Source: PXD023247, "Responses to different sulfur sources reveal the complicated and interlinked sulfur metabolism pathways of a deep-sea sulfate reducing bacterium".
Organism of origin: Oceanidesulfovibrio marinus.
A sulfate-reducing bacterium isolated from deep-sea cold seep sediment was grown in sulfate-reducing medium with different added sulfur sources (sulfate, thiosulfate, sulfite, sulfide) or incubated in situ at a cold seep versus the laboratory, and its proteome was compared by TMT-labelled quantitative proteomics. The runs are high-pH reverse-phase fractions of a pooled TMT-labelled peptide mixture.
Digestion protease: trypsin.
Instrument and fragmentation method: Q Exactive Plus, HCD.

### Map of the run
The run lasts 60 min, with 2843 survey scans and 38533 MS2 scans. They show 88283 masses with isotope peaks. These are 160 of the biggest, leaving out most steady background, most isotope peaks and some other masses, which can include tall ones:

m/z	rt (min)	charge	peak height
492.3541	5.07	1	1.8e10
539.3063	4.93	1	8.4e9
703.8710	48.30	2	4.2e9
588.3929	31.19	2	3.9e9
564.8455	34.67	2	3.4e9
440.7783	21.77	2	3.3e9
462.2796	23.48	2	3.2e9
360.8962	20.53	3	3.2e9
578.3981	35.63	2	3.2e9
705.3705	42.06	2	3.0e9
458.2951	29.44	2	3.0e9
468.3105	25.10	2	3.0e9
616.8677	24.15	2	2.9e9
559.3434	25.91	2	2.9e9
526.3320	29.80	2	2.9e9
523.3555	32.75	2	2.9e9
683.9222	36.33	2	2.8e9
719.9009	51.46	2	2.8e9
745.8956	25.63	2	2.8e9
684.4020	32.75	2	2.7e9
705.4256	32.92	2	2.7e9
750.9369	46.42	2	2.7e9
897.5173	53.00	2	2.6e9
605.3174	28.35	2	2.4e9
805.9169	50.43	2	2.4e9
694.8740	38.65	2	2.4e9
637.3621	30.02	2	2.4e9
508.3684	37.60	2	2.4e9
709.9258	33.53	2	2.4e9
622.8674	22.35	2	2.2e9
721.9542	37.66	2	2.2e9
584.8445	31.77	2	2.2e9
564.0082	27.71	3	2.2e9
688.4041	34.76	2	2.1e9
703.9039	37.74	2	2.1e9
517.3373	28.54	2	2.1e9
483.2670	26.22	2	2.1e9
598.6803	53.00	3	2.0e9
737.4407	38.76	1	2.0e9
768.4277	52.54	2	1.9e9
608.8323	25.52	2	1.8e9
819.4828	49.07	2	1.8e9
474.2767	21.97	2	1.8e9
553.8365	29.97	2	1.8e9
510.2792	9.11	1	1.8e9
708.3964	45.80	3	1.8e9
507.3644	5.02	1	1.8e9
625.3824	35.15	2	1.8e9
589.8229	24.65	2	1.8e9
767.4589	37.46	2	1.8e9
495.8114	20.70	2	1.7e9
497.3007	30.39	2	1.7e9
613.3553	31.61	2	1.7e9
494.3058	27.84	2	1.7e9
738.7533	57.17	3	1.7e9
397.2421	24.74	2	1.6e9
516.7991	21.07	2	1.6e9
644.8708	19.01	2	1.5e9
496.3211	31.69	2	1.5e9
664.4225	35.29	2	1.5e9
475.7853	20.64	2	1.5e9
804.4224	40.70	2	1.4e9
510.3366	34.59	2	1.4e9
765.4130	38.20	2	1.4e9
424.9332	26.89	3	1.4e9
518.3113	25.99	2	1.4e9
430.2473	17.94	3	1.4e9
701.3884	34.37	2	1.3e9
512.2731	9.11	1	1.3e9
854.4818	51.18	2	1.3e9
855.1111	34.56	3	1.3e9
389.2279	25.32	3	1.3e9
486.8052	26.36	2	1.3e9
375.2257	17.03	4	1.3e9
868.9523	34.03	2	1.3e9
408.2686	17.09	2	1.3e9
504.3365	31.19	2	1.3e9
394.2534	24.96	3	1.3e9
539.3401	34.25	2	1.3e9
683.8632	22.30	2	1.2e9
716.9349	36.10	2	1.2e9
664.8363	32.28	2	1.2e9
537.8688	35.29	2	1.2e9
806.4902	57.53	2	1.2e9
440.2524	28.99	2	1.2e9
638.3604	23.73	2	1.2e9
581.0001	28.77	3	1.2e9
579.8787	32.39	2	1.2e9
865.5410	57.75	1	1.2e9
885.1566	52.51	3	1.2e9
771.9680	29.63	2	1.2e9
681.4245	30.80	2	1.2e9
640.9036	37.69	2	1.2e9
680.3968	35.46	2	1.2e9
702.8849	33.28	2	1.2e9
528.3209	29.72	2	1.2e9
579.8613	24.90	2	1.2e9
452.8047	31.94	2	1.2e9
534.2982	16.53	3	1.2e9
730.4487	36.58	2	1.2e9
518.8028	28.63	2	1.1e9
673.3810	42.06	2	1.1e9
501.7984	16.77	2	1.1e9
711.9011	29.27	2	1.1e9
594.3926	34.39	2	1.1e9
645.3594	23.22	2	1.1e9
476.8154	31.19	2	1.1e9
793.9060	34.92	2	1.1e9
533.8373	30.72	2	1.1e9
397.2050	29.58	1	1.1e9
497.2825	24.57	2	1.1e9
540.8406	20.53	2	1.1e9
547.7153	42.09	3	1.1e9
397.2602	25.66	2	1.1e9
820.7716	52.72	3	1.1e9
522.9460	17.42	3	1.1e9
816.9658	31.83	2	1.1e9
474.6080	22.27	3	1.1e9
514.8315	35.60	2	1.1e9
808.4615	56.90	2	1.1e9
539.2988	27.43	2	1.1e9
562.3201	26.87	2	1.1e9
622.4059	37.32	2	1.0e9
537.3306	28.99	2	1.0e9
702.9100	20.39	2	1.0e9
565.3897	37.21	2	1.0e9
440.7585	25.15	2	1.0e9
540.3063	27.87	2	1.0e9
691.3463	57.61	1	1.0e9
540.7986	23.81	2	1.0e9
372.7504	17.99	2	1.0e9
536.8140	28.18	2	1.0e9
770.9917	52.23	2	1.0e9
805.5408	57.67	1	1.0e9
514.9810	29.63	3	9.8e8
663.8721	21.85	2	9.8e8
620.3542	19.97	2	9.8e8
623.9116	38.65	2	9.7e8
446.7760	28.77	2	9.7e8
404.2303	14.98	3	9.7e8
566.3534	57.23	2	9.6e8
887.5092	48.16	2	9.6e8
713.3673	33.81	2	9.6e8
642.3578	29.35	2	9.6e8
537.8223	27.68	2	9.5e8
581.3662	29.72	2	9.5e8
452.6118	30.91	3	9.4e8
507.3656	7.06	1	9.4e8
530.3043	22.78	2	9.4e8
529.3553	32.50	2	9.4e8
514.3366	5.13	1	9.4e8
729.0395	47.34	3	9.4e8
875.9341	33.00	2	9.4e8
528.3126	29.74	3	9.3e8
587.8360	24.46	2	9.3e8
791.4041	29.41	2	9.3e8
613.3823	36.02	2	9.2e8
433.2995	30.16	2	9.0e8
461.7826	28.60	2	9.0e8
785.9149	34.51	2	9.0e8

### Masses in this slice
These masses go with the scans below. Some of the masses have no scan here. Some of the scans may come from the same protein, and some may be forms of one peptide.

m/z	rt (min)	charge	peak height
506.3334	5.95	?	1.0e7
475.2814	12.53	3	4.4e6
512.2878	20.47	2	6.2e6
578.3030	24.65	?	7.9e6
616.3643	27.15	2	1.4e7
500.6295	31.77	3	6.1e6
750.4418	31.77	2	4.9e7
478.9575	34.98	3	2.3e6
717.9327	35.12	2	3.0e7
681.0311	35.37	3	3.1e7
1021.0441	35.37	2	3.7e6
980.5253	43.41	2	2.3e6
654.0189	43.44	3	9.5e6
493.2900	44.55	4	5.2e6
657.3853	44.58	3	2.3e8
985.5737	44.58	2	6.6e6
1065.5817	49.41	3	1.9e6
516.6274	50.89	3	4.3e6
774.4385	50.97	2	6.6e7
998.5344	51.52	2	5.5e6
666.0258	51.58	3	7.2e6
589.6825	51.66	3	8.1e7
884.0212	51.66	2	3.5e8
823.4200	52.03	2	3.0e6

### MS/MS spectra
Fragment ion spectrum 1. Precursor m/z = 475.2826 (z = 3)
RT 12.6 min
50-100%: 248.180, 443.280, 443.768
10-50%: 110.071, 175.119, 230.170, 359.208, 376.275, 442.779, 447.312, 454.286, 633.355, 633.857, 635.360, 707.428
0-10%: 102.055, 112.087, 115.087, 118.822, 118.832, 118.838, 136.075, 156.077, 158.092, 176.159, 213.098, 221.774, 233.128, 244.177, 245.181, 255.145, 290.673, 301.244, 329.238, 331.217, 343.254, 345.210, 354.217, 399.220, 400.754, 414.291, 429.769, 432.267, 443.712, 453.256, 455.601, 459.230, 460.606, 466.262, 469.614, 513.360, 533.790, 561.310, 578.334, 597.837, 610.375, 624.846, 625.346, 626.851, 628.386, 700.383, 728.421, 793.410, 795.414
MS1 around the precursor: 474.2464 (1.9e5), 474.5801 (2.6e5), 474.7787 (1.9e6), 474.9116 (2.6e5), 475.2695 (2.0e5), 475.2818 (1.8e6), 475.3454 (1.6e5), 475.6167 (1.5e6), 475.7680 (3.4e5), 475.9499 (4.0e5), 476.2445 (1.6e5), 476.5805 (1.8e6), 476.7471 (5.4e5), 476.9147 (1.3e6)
Top candidate: (+229.16)-TTERPYAK(+229.16) (confidence 99%)
Source protein: HD domain-containing protein (DQK91_01955, A0A6P1ZQ63)
Matched peaks: y1 at 376.275 | y2 at 447.312 | y3 at 610.375 | y4 at 707.428 | y4++ at 354.217 | b1 at 331.217 | b2 at 432.267 | b3 at 561.310 | b4++ at 359.208 | b4-NH3 at 700.383 | b5-NH3++ at 399.220 | Imm-E at 102.055 | Imm-R-NH3 at 112.087 | Imm-Y at 136.075 | cleaved tag at 230.170

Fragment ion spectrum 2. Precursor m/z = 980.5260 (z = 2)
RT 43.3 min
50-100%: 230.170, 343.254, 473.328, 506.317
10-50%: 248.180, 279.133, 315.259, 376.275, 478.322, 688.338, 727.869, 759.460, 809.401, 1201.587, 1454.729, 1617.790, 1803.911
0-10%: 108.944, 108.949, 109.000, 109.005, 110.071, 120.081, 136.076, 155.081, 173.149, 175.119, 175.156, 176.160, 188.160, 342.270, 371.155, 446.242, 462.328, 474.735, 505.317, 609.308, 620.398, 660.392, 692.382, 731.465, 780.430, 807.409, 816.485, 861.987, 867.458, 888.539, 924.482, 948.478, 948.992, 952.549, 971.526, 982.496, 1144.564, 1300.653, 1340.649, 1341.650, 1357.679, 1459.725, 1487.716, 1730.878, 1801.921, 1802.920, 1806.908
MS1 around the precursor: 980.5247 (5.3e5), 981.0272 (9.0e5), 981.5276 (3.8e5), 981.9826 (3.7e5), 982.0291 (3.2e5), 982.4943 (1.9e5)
Top candidate: (+229.16)-IYPGVGYGGSC(+57.02)FPK(+229.16) (confidence 99%)
Source protein: UDP-glucose 6-dehydrogenase (DQK91_06730, A0A6P1ZMD2)
Matched peaks: y1 at 376.275 | y2 at 473.328 | y3 at 620.398 | y4 at 780.430 | y5 at 867.458 | y6 at 924.482 | y8 at 1144.564 | y9 at 1201.587 | y10 at 1300.653 | y11 at 1357.679 | y12 at 1454.729 | y12++ at 727.869 | y13 at 1617.790 | y13++ at 809.401 | b1 at 343.254 | b2 at 506.317 | b4 at 660.392 | b5 at 759.460 | b6 at 816.485 | b11 at 1340.649 | b12 at 1487.716 | a1 at 315.259 | a2 at 478.322 | a5 at 731.465 | a12 at 1459.725 | prec-H2O++ at 971.526 | PG internal at 155.081 | Imm-F at 120.081 | Imm-Y at 136.076 | cleaved tag at 230.170 | b11 13C at 1341.650

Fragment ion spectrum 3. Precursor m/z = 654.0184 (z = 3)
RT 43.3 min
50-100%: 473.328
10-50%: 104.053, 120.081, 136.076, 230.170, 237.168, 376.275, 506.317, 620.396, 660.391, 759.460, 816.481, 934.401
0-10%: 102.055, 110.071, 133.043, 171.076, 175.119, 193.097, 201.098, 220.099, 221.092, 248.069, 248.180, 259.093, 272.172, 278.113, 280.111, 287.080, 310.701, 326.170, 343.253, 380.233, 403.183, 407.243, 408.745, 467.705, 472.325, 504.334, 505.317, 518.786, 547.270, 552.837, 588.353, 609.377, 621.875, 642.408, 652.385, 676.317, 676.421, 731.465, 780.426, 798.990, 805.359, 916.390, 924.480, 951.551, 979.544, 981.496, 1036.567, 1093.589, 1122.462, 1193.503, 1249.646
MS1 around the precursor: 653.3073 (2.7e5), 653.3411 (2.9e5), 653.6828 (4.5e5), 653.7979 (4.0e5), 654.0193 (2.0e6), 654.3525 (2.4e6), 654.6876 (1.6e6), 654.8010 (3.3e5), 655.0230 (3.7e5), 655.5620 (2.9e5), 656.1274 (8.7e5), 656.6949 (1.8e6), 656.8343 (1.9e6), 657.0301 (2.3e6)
The same neutral mass as scan 2, in a different charge state and at about the same time. The peaks in common include that scan's b4, b5, b6, y1, y2, y3, y4 and y6.
Top candidate: (+229.16)-IYPGVGYGGSC(+57.02)FPK(+229.16) (confidence 99%)
Source protein: UDP-glucose 6-dehydrogenase (DQK91_06730, A0A6P1ZMD2)
Matched peaks: y1 at 376.275 | y2 at 473.328 | y2++ at 237.168 | y3 at 620.396 | y3++ at 310.701 | y4 at 780.426 | y6 at 924.480 | y7 at 981.496 | b1 at 343.253 | b2 at 506.317 | b4 at 660.391 | b5 at 759.460 | b6 at 816.481 | b7 at 979.544 | b8 at 1036.567 | b9 at 1093.589 | a5 at 731.465 | a7 at 951.551 | GY-CO internal at 193.097 | GY internal at 221.092 | SC(+57.02) internal at 248.069 | GYG internal at 278.113 | Imm-F at 120.081 | Imm-C(cam) at 133.043 | Imm-Y at 136.076 | cleaved tag at 230.170

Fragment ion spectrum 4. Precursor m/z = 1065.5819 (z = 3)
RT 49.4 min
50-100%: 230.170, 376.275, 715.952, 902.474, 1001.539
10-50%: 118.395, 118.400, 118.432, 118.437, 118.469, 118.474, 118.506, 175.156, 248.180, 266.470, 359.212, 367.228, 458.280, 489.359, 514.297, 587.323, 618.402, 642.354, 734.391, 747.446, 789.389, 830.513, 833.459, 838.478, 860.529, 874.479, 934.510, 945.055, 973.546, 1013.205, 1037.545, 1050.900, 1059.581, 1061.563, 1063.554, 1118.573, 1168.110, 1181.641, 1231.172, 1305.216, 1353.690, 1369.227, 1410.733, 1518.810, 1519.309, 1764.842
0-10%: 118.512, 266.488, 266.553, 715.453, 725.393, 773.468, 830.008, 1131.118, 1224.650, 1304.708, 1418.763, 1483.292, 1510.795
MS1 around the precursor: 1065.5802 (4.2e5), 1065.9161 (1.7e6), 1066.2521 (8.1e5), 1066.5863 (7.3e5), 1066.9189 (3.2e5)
Top candidate: (+229.16)-EVEFVTEGGETELDK(+229.16)NVIEEIK(+229.16) (confidence 99%)
Source protein: Chemotaxis protein CheA (DQK91_17850, A0A6P1ZFE8)
Matched peaks: y1 at 376.275 | y2 at 489.359 | y3 at 618.402 | y4 at 747.446 | y5 at 860.529 | y8++ at 715.952 | y9++ at 773.468 | y10++ at 830.008 | y12++ at 945.055 | y16++ at 1131.118 | y17++ at 1181.641 | y18++ at 1231.172 | y19++ at 1304.708 | y20++ at 1369.227 | y21++ at 1418.763 | b1 at 359.212 | b2 at 458.280 | b3 at 587.323 | b4 at 734.391 | b5 at 833.459 | b6 at 934.510 | b7 at 1063.554 | b14 at 1764.842 | b16++ at 1118.573 | b17++ at 1168.110 | b18++ at 1224.650 | b20++ at 1353.690 | prec-H2O+++ at 1059.581 | cleaved tag at 230.170 | y10++ 13C at 830.513 | y19++ 13C at 1305.216

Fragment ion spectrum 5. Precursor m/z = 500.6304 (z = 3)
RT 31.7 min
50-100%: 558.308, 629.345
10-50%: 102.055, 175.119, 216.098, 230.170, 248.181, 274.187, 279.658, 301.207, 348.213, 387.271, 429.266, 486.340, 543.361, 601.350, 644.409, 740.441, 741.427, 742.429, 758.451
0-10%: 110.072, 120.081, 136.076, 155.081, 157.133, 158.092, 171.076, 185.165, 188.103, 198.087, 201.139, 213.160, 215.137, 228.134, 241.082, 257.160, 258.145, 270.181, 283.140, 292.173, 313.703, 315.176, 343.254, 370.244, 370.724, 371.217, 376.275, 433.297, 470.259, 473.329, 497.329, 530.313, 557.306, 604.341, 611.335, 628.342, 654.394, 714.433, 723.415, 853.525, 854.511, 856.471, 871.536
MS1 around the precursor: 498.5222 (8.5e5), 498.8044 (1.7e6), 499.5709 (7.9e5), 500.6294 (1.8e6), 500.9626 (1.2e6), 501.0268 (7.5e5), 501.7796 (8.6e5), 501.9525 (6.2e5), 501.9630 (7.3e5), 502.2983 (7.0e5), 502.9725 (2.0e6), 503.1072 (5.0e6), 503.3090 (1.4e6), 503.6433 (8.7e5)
Top candidate: (+229.16)-AQEALNTGVLVR (confidence 99%)
Source protein: Bifunctional protein GlmU (glmU, A0ABX6NH48)
Matched peaks: y1 at 175.119 | y2 at 274.187 | y3 at 387.271 | y4 at 486.340 | y5 at 543.361 | y6 at 644.409 | y7 at 758.451 | y8 at 871.536 | b1 at 301.207 | b2 at 429.266 | b3 at 558.308 | b4 at 629.345 | b5 at 742.429 | b6 at 856.471 | y1-NH3 at 158.092 | y2-NH3 at 257.160 | y3-NH3 at 370.244 | y6-H2O++ at 313.703 | y7-H2O at 740.441 | y7-NH3 at 741.427 | y7-H2O++ at 370.724 | y7-NH3++ at 371.217 | y8-H2O at 853.525 | y8-NH3 at 854.511 | b4-H2O at 611.335 | a3 at 530.313 | a4 at 601.350 | a5 at 714.433 | VL-CO internal at 185.165 | NT-CO internal at 188.103 | NT-H2O internal at 198.087 | VL internal at 213.160 | NT internal at 216.098 | LN internal at 228.134 | TGV internal at 258.145 | GVL internal at 270.181 | Imm-E at 102.055 | cleaved tag at 230.170

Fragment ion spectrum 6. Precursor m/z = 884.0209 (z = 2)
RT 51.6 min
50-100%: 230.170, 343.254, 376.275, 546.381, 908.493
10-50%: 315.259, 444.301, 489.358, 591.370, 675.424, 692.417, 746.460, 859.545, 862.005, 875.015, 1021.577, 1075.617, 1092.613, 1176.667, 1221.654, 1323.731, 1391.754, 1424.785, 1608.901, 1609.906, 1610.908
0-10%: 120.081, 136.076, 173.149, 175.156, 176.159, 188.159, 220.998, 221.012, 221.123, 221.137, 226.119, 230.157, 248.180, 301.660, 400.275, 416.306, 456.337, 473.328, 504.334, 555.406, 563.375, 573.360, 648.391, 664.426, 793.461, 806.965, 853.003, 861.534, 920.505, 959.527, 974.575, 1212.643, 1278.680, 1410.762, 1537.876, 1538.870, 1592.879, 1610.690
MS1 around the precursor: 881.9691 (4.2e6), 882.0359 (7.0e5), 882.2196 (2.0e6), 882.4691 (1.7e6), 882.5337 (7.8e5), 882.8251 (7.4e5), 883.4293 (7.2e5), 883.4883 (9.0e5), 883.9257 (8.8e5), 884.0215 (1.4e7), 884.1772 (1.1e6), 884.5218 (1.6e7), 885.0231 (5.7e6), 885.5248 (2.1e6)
Top candidate: (+229.16)-LTFTTDLAEGLK(+229.16) (confidence 99%)
Source protein: UDP-glucose 6-dehydrogenase (DQK91_06730, A0A6P1ZMD2)
Matched peaks: y1 at 376.275 | y2 at 489.358 | y3 at 546.381 | y4 at 675.424 | y5 at 746.460 | y6 at 859.545 | y7 at 974.575 | y8 at 1075.617 | y9 at 1176.667 | y10 at 1323.731 | y11 at 1424.785 | b1 at 343.254 | b2 at 444.301 | b3 at 591.370 | b4 at 692.417 | b5 at 793.461 | b6 at 908.493 | b7 at 1021.577 | b8 at 1092.613 | b9 at 1221.654 | b10 at 1278.680 | b11 at 1391.754 | b3-H2O at 573.360 | a1 at 315.259 | a2 at 416.306 | a3 at 563.375 | a4 at 664.426 | prec-H2O++ at 875.015 | Imm-F at 120.081 | cleaved tag at 230.170

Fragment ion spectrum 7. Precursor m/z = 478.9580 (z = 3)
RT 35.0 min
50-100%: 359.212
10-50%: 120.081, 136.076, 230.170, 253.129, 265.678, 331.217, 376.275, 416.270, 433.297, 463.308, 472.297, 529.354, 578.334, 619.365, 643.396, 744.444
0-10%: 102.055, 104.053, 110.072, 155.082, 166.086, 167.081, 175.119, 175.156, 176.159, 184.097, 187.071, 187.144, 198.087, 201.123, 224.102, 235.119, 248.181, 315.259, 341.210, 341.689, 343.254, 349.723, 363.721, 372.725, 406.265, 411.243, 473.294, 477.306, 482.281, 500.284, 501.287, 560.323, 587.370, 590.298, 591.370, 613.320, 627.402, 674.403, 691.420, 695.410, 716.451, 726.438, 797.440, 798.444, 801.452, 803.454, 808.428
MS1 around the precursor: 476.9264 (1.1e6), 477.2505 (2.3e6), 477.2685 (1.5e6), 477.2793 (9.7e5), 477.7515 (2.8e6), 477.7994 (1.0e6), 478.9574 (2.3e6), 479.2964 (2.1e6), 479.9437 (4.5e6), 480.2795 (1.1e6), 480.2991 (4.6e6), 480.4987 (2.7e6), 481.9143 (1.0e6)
Top candidate: (+229.16)-SVLNTLDSK(+229.16) (confidence 99%)
Source protein: succinate dehydrogenase (E8L03_11955, A0ABX6NIT3)
Matched peaks: y1 at 376.275 | y2 at 463.308 | y3 at 578.334 | y4 at 691.420 | b2 at 416.270 | b3 at 529.354 | b4 at 643.396 | b5 at 744.444 | y3-H2O at 560.323 | b5-H2O at 726.438 | a5 at 716.451 | cleaved tag at 230.170

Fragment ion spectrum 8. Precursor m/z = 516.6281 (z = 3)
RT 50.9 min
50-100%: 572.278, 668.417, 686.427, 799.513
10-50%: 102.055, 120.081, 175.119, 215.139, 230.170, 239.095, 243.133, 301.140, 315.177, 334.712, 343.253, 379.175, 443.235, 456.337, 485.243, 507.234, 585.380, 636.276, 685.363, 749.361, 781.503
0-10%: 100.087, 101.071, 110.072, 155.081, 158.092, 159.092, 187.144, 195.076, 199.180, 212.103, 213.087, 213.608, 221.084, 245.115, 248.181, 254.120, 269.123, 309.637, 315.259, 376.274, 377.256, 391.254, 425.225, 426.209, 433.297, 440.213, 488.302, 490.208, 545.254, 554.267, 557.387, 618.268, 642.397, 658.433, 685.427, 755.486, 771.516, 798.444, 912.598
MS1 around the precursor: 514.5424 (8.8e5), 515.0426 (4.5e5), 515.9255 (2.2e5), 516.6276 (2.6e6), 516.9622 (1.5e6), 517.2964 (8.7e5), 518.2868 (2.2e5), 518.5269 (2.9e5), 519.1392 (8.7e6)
Top candidate: (+229.16)-IIETLLEQGM(+15.99)R (confidence 99%)
Source protein: UDP-glucose 6-dehydrogenase (DQK91_06730, A0A6P1ZMD2)
Matched peaks: y1 at 175.119 | y3 at 379.175 | y4 at 507.234 | y4++ at 254.120 | y5 at 636.276 | y6 at 749.361 | b1 at 343.253 | b2 at 456.337 | b3 at 585.380 | b4 at 686.427 | b5 at 799.513 | b6 at 912.598 | y1-NH3 at 158.092 | y3-CH4SO at 315.177 | y4-CH4SO at 443.235 | y4-NH3 at 490.208 | y5-CH4SO at 572.278 | y5-H2O at 618.268 | y5-H2O++ at 309.637 | y6-CH4SO at 685.363 | y7-CH4SO at 798.444 | b4-H2O at 668.417 | b5-H2O at 781.503 | a1 at 315.259 | a3 at 557.387 | a4 at 658.433 | a5 at 771.516 | TL-CO internal at 187.144 | TL internal at 215.139 | IE internal at 243.133 | Imm-Q at 101.071 | Imm-E at 102.055 | cleaved tag at 230.170

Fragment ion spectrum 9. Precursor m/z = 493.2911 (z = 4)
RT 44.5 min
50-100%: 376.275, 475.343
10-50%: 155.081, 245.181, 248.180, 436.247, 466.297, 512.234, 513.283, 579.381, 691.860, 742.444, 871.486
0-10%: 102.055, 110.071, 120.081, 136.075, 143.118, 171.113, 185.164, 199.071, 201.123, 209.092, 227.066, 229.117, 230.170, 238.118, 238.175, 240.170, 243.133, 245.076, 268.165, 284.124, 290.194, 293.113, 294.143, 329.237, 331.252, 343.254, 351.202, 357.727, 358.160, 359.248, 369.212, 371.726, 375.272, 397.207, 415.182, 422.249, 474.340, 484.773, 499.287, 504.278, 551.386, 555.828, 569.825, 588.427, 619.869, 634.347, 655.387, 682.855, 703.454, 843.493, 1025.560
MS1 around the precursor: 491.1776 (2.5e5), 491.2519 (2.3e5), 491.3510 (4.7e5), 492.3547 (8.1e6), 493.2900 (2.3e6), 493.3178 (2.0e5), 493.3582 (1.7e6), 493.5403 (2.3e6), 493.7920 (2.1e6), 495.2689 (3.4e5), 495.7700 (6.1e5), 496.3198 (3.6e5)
Top candidate: (+229.16)-VHIYEPGLEDLVK(+229.16) (confidence 99%)
Source protein: UDP-glucose 6-dehydrogenase (DQK91_06730, A0A6P1ZMD2)
Matched peaks: y1 at 376.275 | y2 at 475.343 | y2++ at 238.175 | y3 at 588.427 | y4 at 703.454 | b1 at 329.237 | b2 at 466.297 | b3 at 579.381 | b3++ at 290.194 | b4 at 742.444 | b4++ at 371.726 | b5 at 871.486 | b5++ at 436.247 | b6++ at 484.773 | b7 at 1025.560 | b7++ at 513.283 | b8++ at 569.825 | b9++ at 634.347 | b10++ at 691.860 | y1-NH3 at 359.248 | b7-H2O++ at 504.278 | b10-H2O++ at 682.855 | a3 at 551.386 | a5 at 843.493 | GL-CO internal at 143.118 | PG internal at 155.081 | GL internal at 171.113 | DL-CO internal at 201.123 | ED-H2O internal at 227.066 | DL internal at 229.117 | LE internal at 243.133 | ED internal at 245.076 | PGL internal at 268.165 | EPG internal at 284.124 | YE internal at 293.113 | LED internal at 358.160 | EPGL internal at 397.207 | GLED internal at 415.182 | PGLED internal at 512.234 | Imm-E at 102.055 | Imm-H at 110.071 | Imm-Y at 136.075 | cleaved tag at 230.170

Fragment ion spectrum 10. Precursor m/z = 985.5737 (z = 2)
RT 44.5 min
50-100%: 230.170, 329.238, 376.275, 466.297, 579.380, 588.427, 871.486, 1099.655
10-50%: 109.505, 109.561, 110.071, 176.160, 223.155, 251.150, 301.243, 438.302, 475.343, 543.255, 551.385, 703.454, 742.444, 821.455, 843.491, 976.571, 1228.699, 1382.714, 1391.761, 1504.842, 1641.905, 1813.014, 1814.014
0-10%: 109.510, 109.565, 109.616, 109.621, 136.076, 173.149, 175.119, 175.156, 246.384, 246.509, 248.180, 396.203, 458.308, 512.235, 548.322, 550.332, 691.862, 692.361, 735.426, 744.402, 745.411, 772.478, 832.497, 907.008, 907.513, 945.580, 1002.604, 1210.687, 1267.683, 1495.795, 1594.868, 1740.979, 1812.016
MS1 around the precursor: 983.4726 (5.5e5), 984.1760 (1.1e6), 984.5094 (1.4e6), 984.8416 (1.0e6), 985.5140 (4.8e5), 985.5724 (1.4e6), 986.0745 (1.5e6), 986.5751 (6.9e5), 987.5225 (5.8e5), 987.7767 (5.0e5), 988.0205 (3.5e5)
The same neutral mass as scan 9, at another charge and at about the same time. The peaks in common include that scan's b3, b4, b5, b10++, y1, y2, y3 and y4.
Top candidate: (+229.16)-VHIYEPGLEDLVK(+229.16) (confidence 99%)
Source protein: UDP-glucose 6-dehydrogenase (DQK91_06730, A0A6P1ZMD2)
Matched peaks: y1 at 376.275 | y2 at 475.343 | y3 at 588.427 | y4 at 703.454 | y5 at 832.497 | y6 at 945.580 | y7 at 1002.604 | y8 at 1099.655 | y8++ at 550.332 | y9 at 1228.699 | y10 at 1391.761 | y11 at 1504.842 | y12 at 1641.905 | y12++ at 821.455 | b1 at 329.238 | b2 at 466.297 | b3 at 579.380 | b4 at 742.444 | b5 at 871.486 | b9 at 1267.683 | b10 at 1382.714 | b10++ at 691.862 | b11 at 1495.795 | b12 at 1594.868 | y9-H2O at 1210.687 | a1 at 301.243 | a2 at 438.302 | a3 at 551.385 | a5 at 843.491 | prec-H2O++ at 976.571 | HI-CO internal at 223.155 | HI internal at 251.150 | PGLED internal at 512.235 | HIYE internal at 543.255 | Imm-H at 110.071 | Imm-Y at 136.076 | cleaved tag at 230.170 | b10++ 13C at 692.361

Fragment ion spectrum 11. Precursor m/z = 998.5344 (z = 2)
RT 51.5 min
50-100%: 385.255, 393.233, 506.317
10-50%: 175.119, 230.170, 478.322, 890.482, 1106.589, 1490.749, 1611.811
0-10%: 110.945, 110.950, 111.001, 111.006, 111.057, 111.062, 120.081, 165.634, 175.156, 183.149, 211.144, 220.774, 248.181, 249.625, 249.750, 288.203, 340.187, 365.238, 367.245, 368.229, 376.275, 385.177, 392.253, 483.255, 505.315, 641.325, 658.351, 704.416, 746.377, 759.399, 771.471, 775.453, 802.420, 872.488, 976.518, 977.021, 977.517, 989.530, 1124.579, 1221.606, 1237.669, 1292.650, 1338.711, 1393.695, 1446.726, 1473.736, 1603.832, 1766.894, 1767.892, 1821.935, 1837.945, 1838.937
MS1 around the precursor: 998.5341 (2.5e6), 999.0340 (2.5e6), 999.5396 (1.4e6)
Top candidate: (+229.16)-YIPTADSFLTGTDPLR (confidence 99%)
Source protein: Chemotaxis protein CheA (DQK91_17850, A0A6P1ZFE8)
Matched peaks: y1 at 175.119 | y2 at 288.203 | y3 at 385.255 | y6 at 658.351 | y7 at 759.399 | y8 at 872.488 | y10 at 1106.589 | y11 at 1221.606 | y12 at 1292.650 | y13 at 1393.695 | y14 at 1490.749 | y15 at 1603.832 | y15++ at 802.420 | b1 at 393.233 | b2 at 506.317 | b4 at 704.416 | b5 at 775.453 | b6 at 890.482 | b7 at 977.517 | b8 at 1124.579 | b9 at 1237.669 | b10 at 1338.711 | b13 at 1611.811 | b15 at 1821.935 | y3-H2O at 367.245 | y3-NH3 at 368.229 | y4-NH3 at 483.255 | y6-NH3 at 641.325 | a1 at 365.238 | a2 at 478.322 | prec-H2O++ at 989.530 | IP-CO internal at 183.149 | IP internal at 211.144 | Imm-F at 120.081 | cleaved tag at 230.170

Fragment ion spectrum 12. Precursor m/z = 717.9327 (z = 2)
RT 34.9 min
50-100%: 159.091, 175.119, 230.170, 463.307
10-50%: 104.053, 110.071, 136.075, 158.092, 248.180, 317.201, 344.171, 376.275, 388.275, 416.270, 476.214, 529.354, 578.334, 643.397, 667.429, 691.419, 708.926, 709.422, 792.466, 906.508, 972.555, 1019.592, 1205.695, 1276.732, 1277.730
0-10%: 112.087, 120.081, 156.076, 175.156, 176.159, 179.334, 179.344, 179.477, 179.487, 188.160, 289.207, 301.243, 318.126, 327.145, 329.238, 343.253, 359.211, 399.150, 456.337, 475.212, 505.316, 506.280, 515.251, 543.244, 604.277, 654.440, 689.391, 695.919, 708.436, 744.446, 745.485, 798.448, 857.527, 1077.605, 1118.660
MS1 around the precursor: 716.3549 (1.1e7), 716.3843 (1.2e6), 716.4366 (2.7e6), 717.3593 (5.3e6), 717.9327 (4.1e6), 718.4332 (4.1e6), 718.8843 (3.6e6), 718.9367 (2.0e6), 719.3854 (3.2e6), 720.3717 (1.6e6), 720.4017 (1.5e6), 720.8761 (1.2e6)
Same neutral mass as scan 7, at another charge and at about the same time. The peaks in common include scan 7's b2, b3, b4, b5, y1, y2, y3 and y4.
Top candidate: (+229.16)-SVLNTLDSK(+229.16) (confidence 99%)
Source protein: succinate dehydrogenase (E8L03_11955, A0ABX6NIT3)
Matched peaks: y1 at 376.275 | y2 at 463.307 | y3 at 578.334 | y4 at 691.419 | y5 at 792.466 | y6 at 906.508 | y7 at 1019.592 | y8 at 1118.660 | b1 at 317.201 | b2 at 416.270 | b3 at 529.354 | b4 at 643.397 | b5 at 744.446 | b6 at 857.527 | b7 at 972.555 | a1 at 289.207 | a2 at 388.275 | prec-H2O++ at 708.926 | prec-NH3++ at 709.422 | cleaved tag at 230.170

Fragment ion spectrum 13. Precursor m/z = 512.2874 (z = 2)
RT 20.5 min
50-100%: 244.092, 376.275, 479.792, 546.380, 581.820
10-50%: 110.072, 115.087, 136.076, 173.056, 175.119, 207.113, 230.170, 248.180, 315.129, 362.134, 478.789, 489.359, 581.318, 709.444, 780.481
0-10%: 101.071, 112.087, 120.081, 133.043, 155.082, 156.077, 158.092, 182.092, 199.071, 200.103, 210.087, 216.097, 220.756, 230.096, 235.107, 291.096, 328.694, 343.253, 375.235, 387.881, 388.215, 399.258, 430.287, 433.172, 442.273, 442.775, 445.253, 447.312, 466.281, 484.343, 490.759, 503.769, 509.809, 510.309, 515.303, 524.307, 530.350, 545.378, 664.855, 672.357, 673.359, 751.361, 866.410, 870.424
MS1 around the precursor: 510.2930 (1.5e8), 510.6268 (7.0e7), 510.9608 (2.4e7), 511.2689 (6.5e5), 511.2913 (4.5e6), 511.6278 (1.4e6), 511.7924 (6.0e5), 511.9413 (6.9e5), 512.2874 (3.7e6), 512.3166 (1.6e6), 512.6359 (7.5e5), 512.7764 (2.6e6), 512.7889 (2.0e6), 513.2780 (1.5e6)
Top candidate: DGAAYGLK(+229.16) (confidence 99%)
Source protein: succinate dehydrogenase (E8L03_11955, A0ABX6NIT3)
Matched peaks: y1 at 376.275 | y2 at 489.359 | y3 at 546.380 | y4 at 709.444 | y5 at 780.481 | b2 at 173.056 | b3 at 244.092 | b4 at 315.129 | a3 at 216.097 | prec-NH3++ at 503.769 | GAA internal at 200.103 | AY-CO internal at 207.113 | AY internal at 235.107 | Imm-Y at 136.076 | cleaved tag at 230.170

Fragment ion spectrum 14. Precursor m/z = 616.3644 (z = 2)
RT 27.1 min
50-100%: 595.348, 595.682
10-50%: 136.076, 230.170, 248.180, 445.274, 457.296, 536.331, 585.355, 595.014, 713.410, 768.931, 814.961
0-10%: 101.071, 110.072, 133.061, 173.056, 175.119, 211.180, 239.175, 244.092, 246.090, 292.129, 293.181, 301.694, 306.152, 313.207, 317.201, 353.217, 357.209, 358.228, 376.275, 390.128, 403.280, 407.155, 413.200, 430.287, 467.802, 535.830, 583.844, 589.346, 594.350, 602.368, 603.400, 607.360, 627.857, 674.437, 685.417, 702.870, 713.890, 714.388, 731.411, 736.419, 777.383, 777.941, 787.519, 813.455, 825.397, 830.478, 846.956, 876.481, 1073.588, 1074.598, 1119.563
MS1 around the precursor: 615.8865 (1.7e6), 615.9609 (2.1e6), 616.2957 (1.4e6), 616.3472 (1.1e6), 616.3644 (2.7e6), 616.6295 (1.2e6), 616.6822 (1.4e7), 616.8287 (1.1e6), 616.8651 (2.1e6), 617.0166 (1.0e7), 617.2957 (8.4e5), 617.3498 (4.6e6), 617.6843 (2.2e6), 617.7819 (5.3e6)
Top candidate: (+229.16)-SLAETVVAGR (confidence 65%)
Source protein: succinate dehydrogenase (E8L03_11955, A0ABX6NIT3), if the peptide is right
Matched peaks: y1 at 175.119 | y6 at 602.368 | b1 at 317.201 | b2 at 430.287 | b5 at 731.411 | b6 at 830.478 | b5-H2O at 713.410 | prec-H2O++ at 607.360 | cleaved tag at 230.170

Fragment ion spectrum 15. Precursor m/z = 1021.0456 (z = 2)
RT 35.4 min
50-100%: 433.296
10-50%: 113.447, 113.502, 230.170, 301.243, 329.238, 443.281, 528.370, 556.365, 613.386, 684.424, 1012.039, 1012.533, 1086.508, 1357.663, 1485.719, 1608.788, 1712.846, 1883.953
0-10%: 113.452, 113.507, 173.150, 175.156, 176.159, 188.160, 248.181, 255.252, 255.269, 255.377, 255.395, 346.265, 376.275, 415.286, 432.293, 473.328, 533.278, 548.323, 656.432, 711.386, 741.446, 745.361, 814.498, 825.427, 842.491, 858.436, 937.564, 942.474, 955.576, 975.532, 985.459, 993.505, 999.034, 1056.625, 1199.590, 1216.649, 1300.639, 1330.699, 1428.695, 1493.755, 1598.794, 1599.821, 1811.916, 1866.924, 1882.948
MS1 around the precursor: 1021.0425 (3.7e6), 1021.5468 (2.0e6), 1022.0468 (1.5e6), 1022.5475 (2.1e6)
Top candidate: (+229.16)-VNIGAGTITC(+57.02)NYDGK(+229.16) (confidence 99%)
Source protein: Bifunctional protein GlmU (glmU, A0ABX6NH48)
Matched peaks: y1 at 376.275 | y2 at 433.296 | y3 at 548.323 | y4 at 711.386 | y5 at 825.427 | y6 at 985.459 | y7 at 1086.508 | y8 at 1199.590 | y9 at 1300.639 | y10 at 1357.663 | y11 at 1428.695 | y12 at 1485.719 | y13 at 1598.794 | y14 at 1712.846 | b1 at 329.238 | b2 at 443.281 | b3 at 556.365 | b4 at 613.386 | b5 at 684.424 | b6 at 741.446 | b7 at 842.491 | b8 at 955.576 | b9 at 1056.625 | b10 at 1216.649 | b11 at 1330.699 | b12 at 1493.755 | b13 at 1608.788 | b8-H2O at 937.564 | a1 at 301.243 | a2 at 415.286 | a3 at 528.370 | a5 at 656.432 | a7 at 814.498 | prec-H2O++ at 1012.039 | prec-NH3++ at 1012.533 | cleaved tag at 230.170

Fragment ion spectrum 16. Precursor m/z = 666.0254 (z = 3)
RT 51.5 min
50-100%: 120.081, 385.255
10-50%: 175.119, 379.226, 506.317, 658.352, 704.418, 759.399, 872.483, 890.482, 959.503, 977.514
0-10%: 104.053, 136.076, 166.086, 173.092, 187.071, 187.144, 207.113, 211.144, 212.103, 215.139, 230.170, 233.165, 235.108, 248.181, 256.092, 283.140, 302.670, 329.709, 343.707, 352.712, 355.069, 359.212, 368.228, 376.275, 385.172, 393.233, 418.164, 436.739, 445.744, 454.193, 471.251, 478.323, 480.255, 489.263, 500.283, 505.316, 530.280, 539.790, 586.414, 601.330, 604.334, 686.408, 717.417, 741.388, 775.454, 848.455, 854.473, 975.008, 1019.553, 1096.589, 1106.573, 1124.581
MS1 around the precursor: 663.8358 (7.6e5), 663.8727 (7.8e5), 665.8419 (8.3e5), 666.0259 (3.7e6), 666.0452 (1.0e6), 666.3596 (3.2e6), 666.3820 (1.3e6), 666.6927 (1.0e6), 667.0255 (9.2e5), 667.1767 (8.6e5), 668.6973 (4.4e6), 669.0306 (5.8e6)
Same neutral mass as scan 11, in a different charge state and at about the same time. The peaks in common include scan 11's b7, b8, y1, y3, y6, y7, y8 and y10.
Top candidate: (+229.16)-YIPTADSFLTGTDPLR (confidence 99%)
Source protein: Chemotaxis protein CheA (DQK91_17850, A0A6P1ZFE8)
Matched peaks: y1 at 175.119 | y3 at 385.255 | y4 at 500.283 | y5 at 601.330 | y6 at 658.352 | y7 at 759.399 | y8 at 872.483 | y9 at 1019.553 | y10 at 1106.573 | b1 at 393.233 | b2 at 506.317 | b4 at 704.418 | b5 at 775.454 | b6 at 890.482 | b7 at 977.514 | b8 at 1124.581 | y3-NH3 at 368.228 | y7-H2O at 741.388 | y8-H2O at 854.473 | b4-H2O at 686.408 | b7-H2O at 959.503 | a2 at 478.323 | a8 at 1096.589 | TA internal at 173.092 | AD internal at 187.071 | LT-CO internal at 187.144 | SF-CO internal at 207.113 | IP internal at 211.144 | LT internal at 215.139 | SF internal at 235.108 | PTAD internal at 385.172 | Imm-F at 120.081 | Imm-Y at 136.076 | cleaved tag at 230.170

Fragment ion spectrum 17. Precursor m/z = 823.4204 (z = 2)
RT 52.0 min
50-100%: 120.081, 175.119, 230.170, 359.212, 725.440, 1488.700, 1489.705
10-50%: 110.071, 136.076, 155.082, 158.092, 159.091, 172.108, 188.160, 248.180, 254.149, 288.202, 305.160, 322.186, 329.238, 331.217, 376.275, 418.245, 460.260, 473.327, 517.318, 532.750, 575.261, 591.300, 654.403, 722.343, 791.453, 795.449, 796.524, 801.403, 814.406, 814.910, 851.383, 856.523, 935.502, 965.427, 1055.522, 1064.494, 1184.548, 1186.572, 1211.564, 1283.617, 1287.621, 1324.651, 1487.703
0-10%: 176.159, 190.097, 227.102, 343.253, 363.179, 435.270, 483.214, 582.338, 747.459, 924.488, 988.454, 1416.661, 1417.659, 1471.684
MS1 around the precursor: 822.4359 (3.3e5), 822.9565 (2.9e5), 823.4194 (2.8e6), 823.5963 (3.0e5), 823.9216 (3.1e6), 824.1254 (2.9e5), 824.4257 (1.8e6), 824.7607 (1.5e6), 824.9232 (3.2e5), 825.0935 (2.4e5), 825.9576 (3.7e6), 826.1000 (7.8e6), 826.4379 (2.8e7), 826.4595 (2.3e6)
Top candidate: (+229.16)-ETMMENVFIFR (confidence 99%)
Source protein: succinate dehydrogenase (E8L03_11955, A0ABX6NIT3)
Matched peaks: y1 at 175.119 | y2 at 322.186 | y3 at 435.270 | y4 at 582.338 | y6 at 795.449 | y7 at 924.488 | y9 at 1186.572 | y10 at 1287.621 | b1 at 359.212 | b2 at 460.260 | b3 at 591.300 | b4 at 722.343 | b5 at 851.383 | b6 at 965.427 | b7 at 1064.494 | b8 at 1211.564 | b9 at 1324.651 | y1-NH3 at 158.092 | y2-NH3 at 305.160 | y3-NH3 at 418.245 | a1 at 331.217 | prec-H2O++ at 814.406 | prec-NH3++ at 814.910 | Imm-F at 120.081 | cleaved tag at 230.170

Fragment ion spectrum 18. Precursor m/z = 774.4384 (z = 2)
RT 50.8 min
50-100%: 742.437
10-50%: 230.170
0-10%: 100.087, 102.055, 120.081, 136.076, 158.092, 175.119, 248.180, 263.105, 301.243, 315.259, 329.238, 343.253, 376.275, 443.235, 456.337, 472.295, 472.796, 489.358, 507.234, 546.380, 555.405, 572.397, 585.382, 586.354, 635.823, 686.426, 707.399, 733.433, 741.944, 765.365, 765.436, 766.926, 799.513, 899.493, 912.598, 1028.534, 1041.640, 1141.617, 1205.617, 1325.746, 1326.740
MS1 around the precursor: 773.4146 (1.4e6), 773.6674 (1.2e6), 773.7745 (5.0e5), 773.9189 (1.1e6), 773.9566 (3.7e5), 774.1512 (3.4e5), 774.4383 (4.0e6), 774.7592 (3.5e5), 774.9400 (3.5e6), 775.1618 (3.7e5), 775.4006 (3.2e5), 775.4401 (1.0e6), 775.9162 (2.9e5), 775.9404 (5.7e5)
Same neutral mass as scan 8, at another charge and at about the same time. Shared peaks include that scan's b1, b2, b3, b4, b5, b6, y1 and y4.
Top candidate: (+229.16)-IIETLLEQGM(+15.99)R (confidence 99%)
Source protein: UDP-glucose 6-dehydrogenase (DQK91_06730, A0A6P1ZMD2)
Matched peaks: y1 at 175.119 | y4 at 507.234 | y10 at 1205.617 | b1 at 343.253 | b2 at 456.337 | b3 at 585.382 | b4 at 686.426 | b5 at 799.513 | b6 at 912.598 | b7 at 1041.640 | y1-NH3 at 158.092 | y4-CH4SO at 443.235 | y8-CH4SO at 899.493 | y9-CH4SO at 1028.534 | y10-CH4SO at 1141.617 | a1 at 315.259 | prec-CH4SO++ at 742.437 | prec-H2O++ at 765.436 | Imm-E at 102.055 | cleaved tag at 230.170

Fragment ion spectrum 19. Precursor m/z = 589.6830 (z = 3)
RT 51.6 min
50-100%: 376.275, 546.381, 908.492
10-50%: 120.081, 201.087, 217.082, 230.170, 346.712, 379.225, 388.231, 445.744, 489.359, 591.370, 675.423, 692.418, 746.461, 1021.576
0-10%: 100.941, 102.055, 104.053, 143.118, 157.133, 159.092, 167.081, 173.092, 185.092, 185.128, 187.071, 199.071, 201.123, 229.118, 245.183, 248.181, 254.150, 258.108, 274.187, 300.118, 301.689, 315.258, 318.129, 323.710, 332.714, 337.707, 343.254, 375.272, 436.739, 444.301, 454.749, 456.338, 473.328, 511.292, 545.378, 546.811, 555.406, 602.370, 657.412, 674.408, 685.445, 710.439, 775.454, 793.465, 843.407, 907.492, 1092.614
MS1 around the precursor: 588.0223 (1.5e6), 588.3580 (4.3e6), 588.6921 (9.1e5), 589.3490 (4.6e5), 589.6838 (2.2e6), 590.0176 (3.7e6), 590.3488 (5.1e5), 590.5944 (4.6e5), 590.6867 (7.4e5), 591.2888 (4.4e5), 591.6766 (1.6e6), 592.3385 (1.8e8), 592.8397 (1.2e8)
Same neutral mass as scan 6, in a different charge state and at about the same time. The peaks in common include that scan's b6, b7, b8, y1, y2, y3, y4 and y5.
Top candidate: (+229.16)-LTFTTDLAEGLK(+229.16) (confidence 99%)
Source protein: UDP-glucose 6-dehydrogenase (DQK91_06730, A0A6P1ZMD2)
Matched peaks: y1 at 376.275 | y2 at 489.359 | y2++ at 245.183 | y3 at 546.381 | y4 at 675.423 | y5 at 746.461 | b1 at 343.254 | b2 at 444.301 | b3 at 591.370 | b4 at 692.418 | b5 at 793.465 | b6 at 908.492 | b7 at 1021.576 | b8 at 1092.614 | y4-H2O at 657.412 | b4-H2O at 674.408 | b5-H2O at 775.454 | a1 at 315.258 | LA-CO internal at 157.133 | AE-CO internal at 173.092 | LA internal at 185.128 | EG internal at 187.071 | TD-H2O internal at 199.071 | AE internal at 201.087 | DL-CO internal at 201.123 | TD internal at 217.082 | DL internal at 229.118 | AEG internal at 258.108 | TTD-H2O internal at 300.118 | TTD internal at 318.129 | Imm-E at 102.055 | Imm-F at 120.081 | cleaved tag at 230.170

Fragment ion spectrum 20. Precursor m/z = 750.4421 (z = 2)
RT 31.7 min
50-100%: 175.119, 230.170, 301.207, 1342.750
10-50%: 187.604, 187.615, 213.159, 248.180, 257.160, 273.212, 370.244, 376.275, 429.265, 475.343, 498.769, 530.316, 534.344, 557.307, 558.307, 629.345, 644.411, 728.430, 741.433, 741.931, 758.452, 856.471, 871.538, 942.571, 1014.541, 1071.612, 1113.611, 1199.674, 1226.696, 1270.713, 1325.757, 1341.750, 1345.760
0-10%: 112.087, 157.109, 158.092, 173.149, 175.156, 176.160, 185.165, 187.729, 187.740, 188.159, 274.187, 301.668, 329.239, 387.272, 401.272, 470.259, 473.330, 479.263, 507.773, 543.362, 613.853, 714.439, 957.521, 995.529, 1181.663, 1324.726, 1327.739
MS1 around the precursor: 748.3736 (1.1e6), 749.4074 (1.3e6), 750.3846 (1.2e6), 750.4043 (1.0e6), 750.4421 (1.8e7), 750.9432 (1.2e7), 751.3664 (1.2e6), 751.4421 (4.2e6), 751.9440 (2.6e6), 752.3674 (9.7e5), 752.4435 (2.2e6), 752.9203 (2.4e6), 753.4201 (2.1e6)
The same neutral mass as scan 5, at another charge and at about the same time. Shared peaks include scan 5's b6, y1, y2, y3, y5, y6, y7 and y8.
Top candidate: (+229.16)-AQEALNTGVLVR (confidence 99%)
Source protein: Bifunctional protein GlmU (glmU, A0ABX6NH48)
Matched peaks: y1 at 175.119 | y2 at 274.187 | y3 at 387.272 | y5 at 543.362 | y6 at 644.411 | y7 at 758.452 | y8 at 871.538 | y9 at 942.571 | y10 at 1071.612 | y11 at 1199.674 | b1 at 301.207 | b2 at 429.265 | b3 at 558.307 | b4 at 629.345 | b6 at 856.471 | b7 at 957.521 | b8 at 1014.541 | b9 at 1113.611 | b10 at 1226.696 | b11 at 1325.757 | y1-H2O at 157.109 | y1-NH3 at 158.092 | y2-NH3 at 257.160 | y3-NH3 at 370.244 | y11-H2O at 1181.663 | a1 at 273.212 | a2 at 401.272 | a3 at 530.316 | prec-H2O++ at 741.433 | prec-NH3++ at 741.931 | VL-CO internal at 185.165 | VL internal at 213.159 | Imm-R-NH3 at 112.087 | cleaved tag at 230.170

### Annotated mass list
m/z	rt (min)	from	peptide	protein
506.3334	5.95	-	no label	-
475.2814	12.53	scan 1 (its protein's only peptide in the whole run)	(+229.16)-TTERPYAK(+229.16)	HD domain-containing protein (A0A6P1ZQ63) (rests on one peptide)
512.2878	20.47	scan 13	DGAAYGLK(+229.16)	succinate dehydrogenase (A0ABX6NIT3)
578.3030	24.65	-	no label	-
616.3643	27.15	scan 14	(+229.16)-SLAETVVAGR (uncertain)	succinate dehydrogenase (A0ABX6NIT3), if the peptide is right
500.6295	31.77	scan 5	(+229.16)-AQEALNTGVLVR	glmU
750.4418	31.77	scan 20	(+229.16)-AQEALNTGVLVR	glmU
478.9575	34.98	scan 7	(+229.16)-SVLNTLDSK(+229.16)	succinate dehydrogenase (A0ABX6NIT3)
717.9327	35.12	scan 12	(+229.16)-SVLNTLDSK(+229.16)	succinate dehydrogenase (A0ABX6NIT3)
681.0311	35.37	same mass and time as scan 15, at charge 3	(+229.16)-VNIGAGTITC(+57.02)NYDGK(+229.16)	glmU
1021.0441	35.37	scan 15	(+229.16)-VNIGAGTITC(+57.02)NYDGK(+229.16)	glmU
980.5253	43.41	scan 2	(+229.16)-IYPGVGYGGSC(+57.02)FPK(+229.16)	UDP-glucose 6-dehydrogenase (A0A6P1ZMD2)
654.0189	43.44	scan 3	(+229.16)-IYPGVGYGGSC(+57.02)FPK(+229.16)	UDP-glucose 6-dehydrogenase (A0A6P1ZMD2)
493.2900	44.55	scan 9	(+229.16)-VHIYEPGLEDLVK(+229.16)	UDP-glucose 6-dehydrogenase (A0A6P1ZMD2)
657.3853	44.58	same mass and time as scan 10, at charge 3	(+229.16)-VHIYEPGLEDLVK(+229.16)	UDP-glucose 6-dehydrogenase (A0A6P1ZMD2)
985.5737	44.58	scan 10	(+229.16)-VHIYEPGLEDLVK(+229.16)	UDP-glucose 6-dehydrogenase (A0A6P1ZMD2)
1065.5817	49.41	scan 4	(+229.16)-EVEFVTEGGETELDK(+229.16)NVIEEIK(+229.16)	Chemotaxis protein CheA (A0A6P1ZFE8)
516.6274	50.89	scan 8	(+229.16)-IIETLLEQGM(+15.99)R	UDP-glucose 6-dehydrogenase (A0A6P1ZMD2)
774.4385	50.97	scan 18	(+229.16)-IIETLLEQGM(+15.99)R	UDP-glucose 6-dehydrogenase (A0A6P1ZMD2)
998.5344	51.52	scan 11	(+229.16)-YIPTADSFLTGTDPLR	Chemotaxis protein CheA (A0A6P1ZFE8)
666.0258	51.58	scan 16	(+229.16)-YIPTADSFLTGTDPLR	Chemotaxis protein CheA (A0A6P1ZFE8)
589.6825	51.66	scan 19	(+229.16)-LTFTTDLAEGLK(+229.16)	UDP-glucose 6-dehydrogenase (A0A6P1ZMD2)
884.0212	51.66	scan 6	(+229.16)-LTFTTDLAEGLK(+229.16)	UDP-glucose 6-dehydrogenase (A0A6P1ZMD2)
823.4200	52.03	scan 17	(+229.16)-ETMMENVFIFR	succinate dehydrogenase (A0ABX6NIT3)

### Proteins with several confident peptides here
- Scans 2, 3, 6, 8, 9, 10, 18 and 19: 4 peptides of UDP-glucose 6-dehydrogenase (DQK91_06730, A0A6P1ZMD2). These scans cover residues 44-56, 64-75, 256-269 and 343-353 of its 445 residues.
- Scans 4, 11 and 16: 2 peptides of Chemotaxis protein CheA (DQK91_17850, A0A6P1ZFE8). These scans cover residues 183-198 and 410-431 of its 707 residues.
- Scans 5, 15 and 20: 2 peptides of Bifunctional protein GlmU (glmU, A0ABX6NH48). These scans cover residues 265-276 and 397-411 of its 479 residues.
- Scans 7, 12, 13 and 17: 3 peptides of succinate dehydrogenase (E8L03_11955, A0ABX6NIT3). These scans cover residues 159-167, 380-387 and 474-484 of its 629 residues. Scan 14 may belong here too.